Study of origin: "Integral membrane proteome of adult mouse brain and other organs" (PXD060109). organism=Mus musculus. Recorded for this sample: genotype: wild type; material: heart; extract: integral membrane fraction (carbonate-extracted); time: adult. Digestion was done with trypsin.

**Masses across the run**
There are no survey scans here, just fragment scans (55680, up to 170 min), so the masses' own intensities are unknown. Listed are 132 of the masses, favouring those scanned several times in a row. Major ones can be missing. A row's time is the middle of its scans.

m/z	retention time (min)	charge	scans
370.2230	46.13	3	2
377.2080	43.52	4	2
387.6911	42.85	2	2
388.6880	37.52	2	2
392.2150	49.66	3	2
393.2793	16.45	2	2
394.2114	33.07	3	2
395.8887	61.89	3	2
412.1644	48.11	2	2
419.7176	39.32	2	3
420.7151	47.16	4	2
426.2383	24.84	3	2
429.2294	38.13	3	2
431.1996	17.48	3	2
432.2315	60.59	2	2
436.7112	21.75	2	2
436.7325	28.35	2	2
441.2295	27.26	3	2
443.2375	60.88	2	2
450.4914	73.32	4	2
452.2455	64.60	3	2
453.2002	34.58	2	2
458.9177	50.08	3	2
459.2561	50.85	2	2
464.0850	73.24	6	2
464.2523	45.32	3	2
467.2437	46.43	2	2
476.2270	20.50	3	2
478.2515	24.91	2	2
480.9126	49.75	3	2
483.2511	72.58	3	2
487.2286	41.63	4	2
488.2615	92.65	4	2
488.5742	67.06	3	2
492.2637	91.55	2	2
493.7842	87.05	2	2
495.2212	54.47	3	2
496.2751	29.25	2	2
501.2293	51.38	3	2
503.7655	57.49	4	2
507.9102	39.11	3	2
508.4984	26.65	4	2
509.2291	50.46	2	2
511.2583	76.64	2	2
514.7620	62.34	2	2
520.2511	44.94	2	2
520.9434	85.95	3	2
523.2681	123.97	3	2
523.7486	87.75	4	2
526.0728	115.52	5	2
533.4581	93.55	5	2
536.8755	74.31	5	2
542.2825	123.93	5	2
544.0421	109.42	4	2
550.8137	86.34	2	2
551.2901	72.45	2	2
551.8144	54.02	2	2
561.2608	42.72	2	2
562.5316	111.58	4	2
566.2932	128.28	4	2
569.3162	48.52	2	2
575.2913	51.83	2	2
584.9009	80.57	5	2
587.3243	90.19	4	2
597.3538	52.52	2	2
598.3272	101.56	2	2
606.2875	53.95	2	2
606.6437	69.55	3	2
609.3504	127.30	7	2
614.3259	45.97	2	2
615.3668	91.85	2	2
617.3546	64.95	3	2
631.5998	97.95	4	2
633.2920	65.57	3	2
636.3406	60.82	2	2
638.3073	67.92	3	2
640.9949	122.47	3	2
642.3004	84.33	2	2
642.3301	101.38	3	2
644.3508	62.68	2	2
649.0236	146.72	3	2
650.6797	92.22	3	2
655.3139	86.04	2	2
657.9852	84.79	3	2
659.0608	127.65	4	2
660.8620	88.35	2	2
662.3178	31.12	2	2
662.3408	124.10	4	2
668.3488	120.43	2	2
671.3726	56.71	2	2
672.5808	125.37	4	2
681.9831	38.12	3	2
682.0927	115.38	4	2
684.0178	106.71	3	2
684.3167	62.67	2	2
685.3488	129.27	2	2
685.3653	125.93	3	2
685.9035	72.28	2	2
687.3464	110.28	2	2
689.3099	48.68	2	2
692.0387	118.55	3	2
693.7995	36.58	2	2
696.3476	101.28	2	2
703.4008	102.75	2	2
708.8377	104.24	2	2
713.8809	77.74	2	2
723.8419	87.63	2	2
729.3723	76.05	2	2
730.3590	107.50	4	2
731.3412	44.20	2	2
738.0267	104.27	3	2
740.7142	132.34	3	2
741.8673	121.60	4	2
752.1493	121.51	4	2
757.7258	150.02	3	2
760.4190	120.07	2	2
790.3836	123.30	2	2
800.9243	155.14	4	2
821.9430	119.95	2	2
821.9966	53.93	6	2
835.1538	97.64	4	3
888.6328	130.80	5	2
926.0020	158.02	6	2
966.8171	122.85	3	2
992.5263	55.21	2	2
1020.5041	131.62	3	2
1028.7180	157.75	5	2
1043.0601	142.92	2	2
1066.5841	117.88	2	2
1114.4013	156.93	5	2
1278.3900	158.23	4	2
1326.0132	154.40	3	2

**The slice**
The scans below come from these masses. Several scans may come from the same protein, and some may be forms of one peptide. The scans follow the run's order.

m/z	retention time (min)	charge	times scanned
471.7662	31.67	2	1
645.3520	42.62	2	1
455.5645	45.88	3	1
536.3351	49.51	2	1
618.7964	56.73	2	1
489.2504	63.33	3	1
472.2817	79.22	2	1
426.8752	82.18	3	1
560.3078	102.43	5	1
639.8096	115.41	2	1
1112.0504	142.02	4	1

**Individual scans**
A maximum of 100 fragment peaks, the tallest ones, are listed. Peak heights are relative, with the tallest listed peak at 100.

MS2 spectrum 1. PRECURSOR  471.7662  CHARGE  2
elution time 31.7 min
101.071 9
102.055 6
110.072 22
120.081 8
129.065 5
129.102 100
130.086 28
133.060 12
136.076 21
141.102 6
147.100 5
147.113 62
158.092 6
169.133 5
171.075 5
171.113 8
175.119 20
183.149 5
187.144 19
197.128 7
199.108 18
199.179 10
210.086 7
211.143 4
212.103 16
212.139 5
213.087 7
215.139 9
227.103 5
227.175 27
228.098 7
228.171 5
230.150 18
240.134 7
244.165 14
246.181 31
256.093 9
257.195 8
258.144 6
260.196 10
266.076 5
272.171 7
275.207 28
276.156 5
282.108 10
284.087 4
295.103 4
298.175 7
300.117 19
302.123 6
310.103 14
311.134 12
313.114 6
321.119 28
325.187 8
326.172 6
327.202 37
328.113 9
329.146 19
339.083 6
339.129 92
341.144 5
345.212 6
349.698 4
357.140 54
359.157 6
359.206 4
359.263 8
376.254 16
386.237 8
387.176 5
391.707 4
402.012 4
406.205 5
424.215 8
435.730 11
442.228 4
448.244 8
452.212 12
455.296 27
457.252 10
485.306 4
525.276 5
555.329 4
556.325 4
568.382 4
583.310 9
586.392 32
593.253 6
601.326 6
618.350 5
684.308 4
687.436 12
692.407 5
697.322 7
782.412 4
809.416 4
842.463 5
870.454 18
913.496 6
Peptide matches: not identified

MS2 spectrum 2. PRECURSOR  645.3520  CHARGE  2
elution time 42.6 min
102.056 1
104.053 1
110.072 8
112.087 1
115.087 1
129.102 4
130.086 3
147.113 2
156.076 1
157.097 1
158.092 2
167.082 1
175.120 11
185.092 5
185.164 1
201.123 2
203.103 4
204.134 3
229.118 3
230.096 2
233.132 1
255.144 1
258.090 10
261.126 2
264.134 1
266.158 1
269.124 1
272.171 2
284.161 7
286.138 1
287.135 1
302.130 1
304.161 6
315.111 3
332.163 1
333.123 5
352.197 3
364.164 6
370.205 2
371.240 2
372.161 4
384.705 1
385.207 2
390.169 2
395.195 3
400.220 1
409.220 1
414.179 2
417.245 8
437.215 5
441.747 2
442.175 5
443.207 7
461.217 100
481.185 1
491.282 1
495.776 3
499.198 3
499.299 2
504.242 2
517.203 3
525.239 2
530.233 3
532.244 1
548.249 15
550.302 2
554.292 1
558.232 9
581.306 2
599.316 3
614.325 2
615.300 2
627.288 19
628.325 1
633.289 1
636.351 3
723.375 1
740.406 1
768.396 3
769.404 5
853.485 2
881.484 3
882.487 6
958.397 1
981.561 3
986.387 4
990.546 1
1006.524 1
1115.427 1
Peptide matches:
#1 [Formyl]-TVAHIQTVQHK (prob. 0.25)
#2 T[Formyl]VAHIQTVQHK (prob. 0.10)
Positional isomers that this scan does not fully resolve.
Protein: Long-chain specific acyl-CoA dehydrogenase, mitochondrial (Acadl, P51174), if the peptide is right
Matched peaks, taking the likeliest candidate:
a1: 102.06
H immonium: 110.07
y1-H2O: 129.10
y1-NH3: 130.09
y1: 147.11
a2: 201.12
b2: 229.12
y2-H2O: 266.16
a4: 409.22
b4: 437.22
y8++: 495.78
b5: 550.30
p-H2O++: 636.35
y6-NH3: 723.38
y6: 740.41
y7: 853.49
y8: 990.55
b9: 1006.52

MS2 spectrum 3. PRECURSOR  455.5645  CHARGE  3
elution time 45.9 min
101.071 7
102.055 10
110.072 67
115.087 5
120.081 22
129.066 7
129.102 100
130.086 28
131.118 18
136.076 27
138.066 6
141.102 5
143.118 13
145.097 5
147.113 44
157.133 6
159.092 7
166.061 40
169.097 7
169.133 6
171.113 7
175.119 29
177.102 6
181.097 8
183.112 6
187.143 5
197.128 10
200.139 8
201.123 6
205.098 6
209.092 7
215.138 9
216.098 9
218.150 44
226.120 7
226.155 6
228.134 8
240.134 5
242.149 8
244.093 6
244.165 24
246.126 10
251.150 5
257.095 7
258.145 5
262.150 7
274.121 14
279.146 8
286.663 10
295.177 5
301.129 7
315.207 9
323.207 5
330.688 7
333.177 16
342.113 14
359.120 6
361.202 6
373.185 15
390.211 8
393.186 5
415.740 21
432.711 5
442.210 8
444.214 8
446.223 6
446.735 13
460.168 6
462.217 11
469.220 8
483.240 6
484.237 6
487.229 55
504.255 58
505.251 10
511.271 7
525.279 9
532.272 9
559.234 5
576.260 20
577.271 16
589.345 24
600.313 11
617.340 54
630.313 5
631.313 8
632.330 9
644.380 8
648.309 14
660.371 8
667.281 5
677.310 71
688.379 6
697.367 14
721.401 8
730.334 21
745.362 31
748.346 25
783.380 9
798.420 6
Peptide matches:
#1 KGFGNIATNEDAK (prob. 0.99)
Protein: Fibrinogen beta chain (Fgb, Q8K0E8)
Matched peaks:
E immonium: 102.06
F immonium: 120.08
y1-H2O: 129.10
y1-NH3: 130.09
y1: 147.11
b2-NH3: 169.10
y2-H2O: 200.14
y2-NH3: 201.12
y2: 218.15
y3: 333.18
int(NED): 359.12
b4-NH3: 373.19
b4: 390.21
int(TNED): 460.17
y4: 462.22
b5-NH3: 487.23
b5: 504.26
y5-NH3: 559.23
y5: 576.26
a6: 589.35
b6-NH3: 600.31
b6: 617.34
y6: 677.31
b7: 688.38
y7-H2O: 730.33
y7: 748.35

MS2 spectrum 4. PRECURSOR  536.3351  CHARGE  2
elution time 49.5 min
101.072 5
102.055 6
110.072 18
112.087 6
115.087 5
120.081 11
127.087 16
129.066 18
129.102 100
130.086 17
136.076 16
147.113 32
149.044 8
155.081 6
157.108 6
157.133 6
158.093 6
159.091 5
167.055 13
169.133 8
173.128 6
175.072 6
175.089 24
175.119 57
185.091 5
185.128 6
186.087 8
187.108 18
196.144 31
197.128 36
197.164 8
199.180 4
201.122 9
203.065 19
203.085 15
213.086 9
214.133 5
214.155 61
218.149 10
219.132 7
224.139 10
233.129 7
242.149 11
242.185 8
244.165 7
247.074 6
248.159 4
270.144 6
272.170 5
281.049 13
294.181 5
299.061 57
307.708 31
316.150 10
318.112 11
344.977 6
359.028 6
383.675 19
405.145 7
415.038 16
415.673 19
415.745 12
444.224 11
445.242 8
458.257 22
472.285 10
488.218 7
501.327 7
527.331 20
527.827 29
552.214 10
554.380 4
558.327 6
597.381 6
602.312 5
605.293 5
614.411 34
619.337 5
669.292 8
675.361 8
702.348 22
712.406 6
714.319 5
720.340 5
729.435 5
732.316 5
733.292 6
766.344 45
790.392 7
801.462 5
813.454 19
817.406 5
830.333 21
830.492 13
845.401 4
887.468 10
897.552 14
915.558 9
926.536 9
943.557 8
Peptide matches:
#1 KLTDIGIRR (prob. 0.99)
Protein: a variant or close relative of Long-chain specific acyl-CoA dehydrogenase, mitochondrial (Acadl, P51174)
Matched peaks:
R-NH3 immonium: 112.09
y1-H2O: 157.11
y1-NH3: 158.09
y1: 175.12
b2: 242.19
y5++: 307.71
y7++: 415.75
b4: 458.26
y8++: 472.29
y4: 501.33
p-H2O++: 527.33
p-NH3++: 527.83
y5-NH3: 597.38
y5: 614.41
y6-NH3: 712.41
y6: 729.44
y7-NH3: 813.45
y7: 830.49
b8: 897.55
y8-NH3: 926.54
y8: 943.56

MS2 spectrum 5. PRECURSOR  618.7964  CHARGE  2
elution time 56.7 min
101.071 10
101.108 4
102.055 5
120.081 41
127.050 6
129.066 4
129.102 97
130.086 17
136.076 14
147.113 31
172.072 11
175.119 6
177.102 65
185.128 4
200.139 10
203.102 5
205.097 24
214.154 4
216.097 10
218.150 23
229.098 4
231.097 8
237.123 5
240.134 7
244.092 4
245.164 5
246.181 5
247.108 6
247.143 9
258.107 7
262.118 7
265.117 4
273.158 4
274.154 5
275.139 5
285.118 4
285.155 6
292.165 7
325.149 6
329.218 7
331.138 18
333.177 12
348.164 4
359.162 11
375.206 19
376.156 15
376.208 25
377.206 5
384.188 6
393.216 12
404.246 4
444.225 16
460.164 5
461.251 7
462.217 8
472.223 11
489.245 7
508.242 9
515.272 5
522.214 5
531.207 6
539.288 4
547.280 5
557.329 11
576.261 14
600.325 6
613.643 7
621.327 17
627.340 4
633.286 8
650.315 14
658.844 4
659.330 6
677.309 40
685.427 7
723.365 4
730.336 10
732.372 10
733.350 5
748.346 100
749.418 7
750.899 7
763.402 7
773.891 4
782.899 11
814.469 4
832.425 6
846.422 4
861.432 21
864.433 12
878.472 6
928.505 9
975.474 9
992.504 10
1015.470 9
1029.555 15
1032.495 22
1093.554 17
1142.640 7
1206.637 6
Relative to scan 3, this peptide measures about 128.09 Da lighter. Recurring here: scan 3's y1, y2, y3, y4, y5, y6 and y7. Moved by the same mass: that scan's b4 to 262.12 (b3 here), b6 to 489.25 (b5 here).
Peptide matches:
#1 GFGNIATNEDAK (prob. 0.99)
Protein: Fibrinogen beta chain (Fgb, Q8K0E8)
Matched peaks:
K immonium: 101.11
E immonium: 102.06
F immonium: 120.08
y1-H2O: 129.10
y1-NH3: 130.09
y1: 147.11
int(GN): 172.07
a2: 177.10
int(IA): 185.13
y2-H2O: 200.14
b2: 205.10
int(TN): 216.10
y2: 218.15
int(NE): 244.09
b3: 262.12
int(GNI): 285.16
y3: 333.18
int(TNED): 460.16
a5: 461.25
y4: 462.22
b5-NH3: 472.22
b5: 489.25
y10-NH3++: 508.24
y5: 576.26
y6: 677.31
y7-H2O: 730.34
y7: 748.35
y8: 861.43
y9: 975.47
y10-NH3: 1015.47
y10: 1032.50

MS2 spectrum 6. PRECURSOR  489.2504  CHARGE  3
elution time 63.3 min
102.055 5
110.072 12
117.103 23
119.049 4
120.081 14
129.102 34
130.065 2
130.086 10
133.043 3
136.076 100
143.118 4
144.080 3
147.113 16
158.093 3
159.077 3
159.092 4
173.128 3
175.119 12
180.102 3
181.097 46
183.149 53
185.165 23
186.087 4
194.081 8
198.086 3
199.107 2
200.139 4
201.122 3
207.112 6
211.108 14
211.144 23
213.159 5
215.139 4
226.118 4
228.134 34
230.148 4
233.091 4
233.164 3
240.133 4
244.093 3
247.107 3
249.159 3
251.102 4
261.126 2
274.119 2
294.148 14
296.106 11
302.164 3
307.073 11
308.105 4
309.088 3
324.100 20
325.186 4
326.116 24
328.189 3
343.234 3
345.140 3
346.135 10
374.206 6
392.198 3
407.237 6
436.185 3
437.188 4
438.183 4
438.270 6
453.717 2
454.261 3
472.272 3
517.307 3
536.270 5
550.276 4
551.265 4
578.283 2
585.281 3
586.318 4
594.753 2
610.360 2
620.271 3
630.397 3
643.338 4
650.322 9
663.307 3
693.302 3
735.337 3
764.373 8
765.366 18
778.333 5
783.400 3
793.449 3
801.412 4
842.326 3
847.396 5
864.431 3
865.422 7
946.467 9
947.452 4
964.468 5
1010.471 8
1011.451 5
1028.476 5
Peptide matches:
#1 VQPIYGGTNEIM[Oxidation]K (prob. 0.99)
Protein: Long-chain specific acyl-CoA dehydrogenase, mitochondrial (Acadl, P51174)
Matched peaks:
E immonium: 102.06
y1-H2O: 129.10
y1-NH3: 130.09
Y immonium: 136.08
y1: 147.11
a2: 200.14
b2-NH3: 211.11
b2: 228.13
y2-CH4SO: 230.15
y2: 294.15
b3: 325.19
y3-CH4SO: 343.23
int(TNE): 345.14
int(PIY): 374.21
y3: 407.24
b4: 438.27
y4: 536.27
y5-CH4SO: 586.32
y5: 650.32
y8-CH4SO: 801.41
y8-H2O: 847.40
y8: 865.42
y9-CH4SO: 964.47
y9-H2O: 1010.47
y9-NH3: 1011.45
y9: 1028.48

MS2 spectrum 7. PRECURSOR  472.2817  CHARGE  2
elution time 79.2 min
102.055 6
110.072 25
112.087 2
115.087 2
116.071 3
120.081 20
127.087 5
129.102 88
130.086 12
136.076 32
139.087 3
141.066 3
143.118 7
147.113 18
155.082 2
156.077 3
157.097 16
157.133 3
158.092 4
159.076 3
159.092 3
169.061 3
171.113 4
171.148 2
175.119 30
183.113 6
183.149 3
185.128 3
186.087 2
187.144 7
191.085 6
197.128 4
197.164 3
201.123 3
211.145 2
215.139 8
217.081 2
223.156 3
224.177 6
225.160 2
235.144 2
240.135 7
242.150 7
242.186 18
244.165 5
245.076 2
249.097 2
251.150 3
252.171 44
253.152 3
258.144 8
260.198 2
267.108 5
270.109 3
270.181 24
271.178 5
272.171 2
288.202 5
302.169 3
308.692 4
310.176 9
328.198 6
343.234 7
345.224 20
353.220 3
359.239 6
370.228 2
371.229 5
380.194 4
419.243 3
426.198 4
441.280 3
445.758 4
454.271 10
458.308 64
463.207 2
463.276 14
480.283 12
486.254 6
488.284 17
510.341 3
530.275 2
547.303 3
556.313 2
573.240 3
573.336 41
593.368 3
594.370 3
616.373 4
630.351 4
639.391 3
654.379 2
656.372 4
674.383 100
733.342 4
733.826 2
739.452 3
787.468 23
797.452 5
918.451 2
Peptide matches:
#1 [Formyl]-KLTDIGIR (prob. 0.85)
#2 K[Formyl]LTDIGIR (prob. 0.05)
Positional isomers that this scan does not fully resolve.
Protein: a variant or close relative of Long-chain specific acyl-CoA dehydrogenase, mitochondrial (Acadl, P51174)
Matched peaks, taking the likeliest candidate:
R-NH3 immonium: 112.09
a1: 129.10
int(IG-CO): 143.12
b1: 157.10
y1-NH3: 158.09
int(IG): 171.11
y1: 175.12
int(LT-CO): 187.14
int(LT-H2O): 197.13
int(LT): 215.14
int(TD): 217.08
a2: 242.19
b2-H2O: 252.17
b2-NH3: 253.15
b2: 270.18
y2-NH3: 271.18
y2: 288.20
y3-NH3: 328.20
a3: 343.23
y3: 345.22
b3-H2O: 353.22
b3: 371.23
y4-NH3: 441.28
y4: 458.31
p-H2O++: 463.28
b4: 486.25
y5-NH3: 556.31
y5: 573.34
y6: 674.38
y7: 787.47

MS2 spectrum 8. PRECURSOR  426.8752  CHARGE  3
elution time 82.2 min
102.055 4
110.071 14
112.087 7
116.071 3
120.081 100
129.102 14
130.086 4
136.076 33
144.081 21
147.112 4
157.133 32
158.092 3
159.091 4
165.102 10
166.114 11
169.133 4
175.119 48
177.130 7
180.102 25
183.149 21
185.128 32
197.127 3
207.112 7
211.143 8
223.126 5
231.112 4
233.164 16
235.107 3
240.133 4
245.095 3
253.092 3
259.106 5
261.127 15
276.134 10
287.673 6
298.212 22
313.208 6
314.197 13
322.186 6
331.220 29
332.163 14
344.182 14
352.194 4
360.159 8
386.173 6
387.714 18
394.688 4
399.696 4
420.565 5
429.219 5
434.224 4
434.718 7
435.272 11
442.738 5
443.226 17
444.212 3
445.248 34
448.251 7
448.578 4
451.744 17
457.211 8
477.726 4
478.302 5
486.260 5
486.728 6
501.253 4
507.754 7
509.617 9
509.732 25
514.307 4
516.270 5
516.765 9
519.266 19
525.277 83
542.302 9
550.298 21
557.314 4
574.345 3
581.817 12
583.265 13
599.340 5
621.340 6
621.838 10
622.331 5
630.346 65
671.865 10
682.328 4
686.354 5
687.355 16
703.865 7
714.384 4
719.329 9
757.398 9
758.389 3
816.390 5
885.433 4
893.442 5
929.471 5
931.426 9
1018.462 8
Peptide matches:
#1 IFSS[Formyl]EHDIFR (prob. 0.85)
#2 IFS[Formyl]SEHDIFR (prob. 0.05)
Positional isomers that this scan does not fully resolve.
Protein: Long-chain specific acyl-CoA dehydrogenase, mitochondrial (Acadl, P51174)
Matched peaks, taking the likeliest candidate:
E immonium: 102.06
H immonium: 110.07
R-NH3 immonium: 112.09
F immonium: 120.08
y1-NH3: 158.09
y1: 175.12
a2: 233.16
y2: 322.19
y5++: 344.18
y6-H2O++: 399.70
y3: 435.27
y7-H2O++: 457.21
y8++: 509.73
y4: 550.30
y9++: 583.27
y5: 687.36
y6: 816.39
y7: 931.43
y8: 1018.46

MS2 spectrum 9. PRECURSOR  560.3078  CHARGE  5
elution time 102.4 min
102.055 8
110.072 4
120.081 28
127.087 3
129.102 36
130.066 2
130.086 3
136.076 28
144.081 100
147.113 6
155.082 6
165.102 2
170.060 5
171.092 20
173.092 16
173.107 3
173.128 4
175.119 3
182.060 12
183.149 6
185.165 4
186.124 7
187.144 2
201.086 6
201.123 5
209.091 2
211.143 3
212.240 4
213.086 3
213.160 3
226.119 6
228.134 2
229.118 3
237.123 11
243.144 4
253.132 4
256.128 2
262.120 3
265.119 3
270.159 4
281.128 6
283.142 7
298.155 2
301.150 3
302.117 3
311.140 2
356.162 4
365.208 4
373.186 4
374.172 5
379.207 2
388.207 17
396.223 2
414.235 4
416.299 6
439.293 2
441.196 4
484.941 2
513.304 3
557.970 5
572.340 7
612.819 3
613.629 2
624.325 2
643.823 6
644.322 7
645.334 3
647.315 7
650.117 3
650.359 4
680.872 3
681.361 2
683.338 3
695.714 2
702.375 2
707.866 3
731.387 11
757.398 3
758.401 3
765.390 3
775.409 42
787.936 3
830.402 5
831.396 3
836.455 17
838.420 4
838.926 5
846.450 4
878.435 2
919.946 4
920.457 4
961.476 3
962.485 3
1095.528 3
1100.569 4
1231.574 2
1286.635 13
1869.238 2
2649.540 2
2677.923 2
Peptide matches: no peptide assigned

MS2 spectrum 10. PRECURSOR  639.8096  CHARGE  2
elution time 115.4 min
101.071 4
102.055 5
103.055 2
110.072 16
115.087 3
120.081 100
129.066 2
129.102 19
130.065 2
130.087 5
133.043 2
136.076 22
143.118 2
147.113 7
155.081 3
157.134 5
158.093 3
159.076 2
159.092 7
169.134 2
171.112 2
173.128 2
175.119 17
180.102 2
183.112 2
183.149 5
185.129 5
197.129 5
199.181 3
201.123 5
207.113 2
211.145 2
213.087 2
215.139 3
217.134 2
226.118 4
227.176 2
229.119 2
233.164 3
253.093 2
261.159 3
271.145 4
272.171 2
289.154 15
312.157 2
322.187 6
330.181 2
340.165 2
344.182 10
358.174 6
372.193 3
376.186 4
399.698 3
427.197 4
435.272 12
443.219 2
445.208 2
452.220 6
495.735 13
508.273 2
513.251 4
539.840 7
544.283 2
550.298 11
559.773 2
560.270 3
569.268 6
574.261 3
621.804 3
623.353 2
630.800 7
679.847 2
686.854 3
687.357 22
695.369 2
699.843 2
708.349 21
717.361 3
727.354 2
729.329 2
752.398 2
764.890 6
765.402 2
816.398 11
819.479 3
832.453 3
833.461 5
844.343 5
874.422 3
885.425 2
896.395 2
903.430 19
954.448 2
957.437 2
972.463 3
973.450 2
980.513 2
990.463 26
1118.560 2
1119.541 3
Same neutral mass as scan 8, at another charge, but 33 min later. A modification may sit on another residue here, which would move the fragments between the two sites. The peaks in common include that scan's y1, y2, y3, y4, y5, y5++ and y6.
Peptide matches:
#1 [Formyl]-IFSSEHDIFR (prob. 0.75)
Protein: Long-chain specific acyl-CoA dehydrogenase, mitochondrial (Acadl, P51174), if the peptide is right
Matched peaks:
E immonium: 102.06
H immonium: 110.07
F immonium: 120.08
y1-NH3: 158.09
y1: 175.12
int(DI-CO): 201.12
int(DI): 229.12
int(HD): 253.09
a2: 261.16
b2-H2O: 271.15
b2: 289.15
y2: 322.19
y5++: 344.18
b3-H2O: 358.17
b3: 376.19
y6-H2O++: 399.70
y3: 435.27
y7-H2O++: 443.22
b4-H2O: 445.21
y7++: 452.22
y8++: 495.74
y4: 550.30
y9++: 569.27
p-H2O++: 630.80
y5: 687.36
y6: 816.40
b7: 844.34
y7-H2O: 885.43
y7: 903.43
b8: 957.44
y8: 990.46

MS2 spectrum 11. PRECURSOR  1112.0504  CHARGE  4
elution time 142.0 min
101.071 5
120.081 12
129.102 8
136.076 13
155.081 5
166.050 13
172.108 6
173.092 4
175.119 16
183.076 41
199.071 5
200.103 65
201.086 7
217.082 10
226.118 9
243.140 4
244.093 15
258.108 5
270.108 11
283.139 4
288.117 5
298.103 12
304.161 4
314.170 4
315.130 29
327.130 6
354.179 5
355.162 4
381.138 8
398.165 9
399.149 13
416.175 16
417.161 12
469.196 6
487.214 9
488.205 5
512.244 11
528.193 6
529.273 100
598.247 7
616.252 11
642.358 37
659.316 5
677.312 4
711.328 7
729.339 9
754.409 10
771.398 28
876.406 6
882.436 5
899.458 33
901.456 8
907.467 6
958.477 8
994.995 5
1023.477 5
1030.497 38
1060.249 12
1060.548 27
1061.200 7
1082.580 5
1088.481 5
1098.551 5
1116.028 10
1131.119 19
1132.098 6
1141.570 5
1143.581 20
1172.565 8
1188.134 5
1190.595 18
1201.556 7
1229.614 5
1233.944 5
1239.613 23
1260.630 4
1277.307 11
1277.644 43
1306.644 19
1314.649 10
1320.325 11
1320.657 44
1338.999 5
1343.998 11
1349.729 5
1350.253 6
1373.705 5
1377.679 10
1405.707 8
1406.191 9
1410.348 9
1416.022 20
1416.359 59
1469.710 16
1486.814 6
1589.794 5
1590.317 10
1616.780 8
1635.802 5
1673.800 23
Peptide matches:
#1 AQDTAELFFEDVRLPANALLGEENKGFYYLMQELPQER (prob. 0.99)
Protein: Long-chain specific acyl-CoA dehydrogenase, mitochondrial (Acadl, P51174)
Matched peaks:
Q immonium: 101.07
F immonium: 120.08
Y immonium: 136.08
int(TA-H2O): 155.08
a2: 172.11
int(TA): 173.09
y1: 175.12
b2-NH3: 183.08
int(DT-H2O): 199.07
b2: 200.10
int(AE): 201.09
int(DT): 217.08
int(PQ): 226.12
int(QD): 244.09
int(QE): 258.11
int(DTA-H2O): 270.11
int(PAN): 283.14
int(DTA): 288.12
b3-NH3: 298.10
y2: 304.16
int(AEL): 314.17
b3: 315.13
int(PANA): 354.18
int(PQE): 355.16
b4-H2O: 398.17
b4-NH3: 399.15
b4: 416.18
int(DTAE): 417.16
b5: 487.21
y4-NH3: 512.24
y4: 529.27
b6-H2O: 598.25
b6: 616.25
y5: 642.36
b7-H2O: 711.33
b7: 729.34
y6: 771.40
b8: 876.41
y7-NH3: 882.44
y7: 899.46
y14++: 901.46
y15++: 958.48
b18++: 995.00
b9: 1023.48
y8: 1030.50
y28+++: 1098.55
y18++: 1116.03
y29+++: 1141.57
y9: 1143.58
y19++: 1172.57
y30+++: 1190.60
y31+++: 1239.61
y32+++: 1277.31
y32+++ M+1: 1277.64
y10: 1306.64
y33+++: 1320.33
y33+++ M+1: 1320.66
y34+++: 1344.00
y35+++: 1377.68
y24++: 1405.71
b26-H2O++: 1406.19
y36+++: 1416.02
y36+++ M+1: 1416.36
y11: 1469.71
y12: 1616.78
b14: 1635.80
y13: 1673.80

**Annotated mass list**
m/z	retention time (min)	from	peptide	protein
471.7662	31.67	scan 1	unlabelled	-
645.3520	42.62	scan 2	[Formyl]-TVAHIQTVQHK (only a guess)	Acadl, if the peptide is right
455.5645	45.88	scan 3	KGFGNIATNEDAK	Fgb
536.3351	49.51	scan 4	KLTDIGIRR	a variant or close relative of Acadl
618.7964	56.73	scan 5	GFGNIATNEDAK	Fgb
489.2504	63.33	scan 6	VQPIYGGTNEIM[Oxidation]K	Acadl
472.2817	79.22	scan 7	[Formyl]-KLTDIGIR (site uncertain)	a variant or close relative of Acadl
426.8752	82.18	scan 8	IFSS[Formyl]EHDIFR (site uncertain)	Acadl
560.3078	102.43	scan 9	unlabelled	-
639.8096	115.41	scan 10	[Formyl]-IFSSEHDIFR (uncertain)	Acadl, if the peptide is right
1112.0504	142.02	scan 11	AQDTAELFFEDVRLPANALLGEENKGFYYLMQELPQER	Acadl

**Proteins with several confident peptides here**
- Scans 3 and 5: 2 peptides of Fibrinogen beta chain (Fgb, Q8K0E8). These scans cover residues 291-303 of its 481 residues.
- Scans 4, 6, 7, 8 and 11: 5 peptides of Long-chain specific acyl-CoA dehydrogenase, mitochondrial (Acadl, P51174) or of its close relatives. Scans 2 and 10 may belong here too.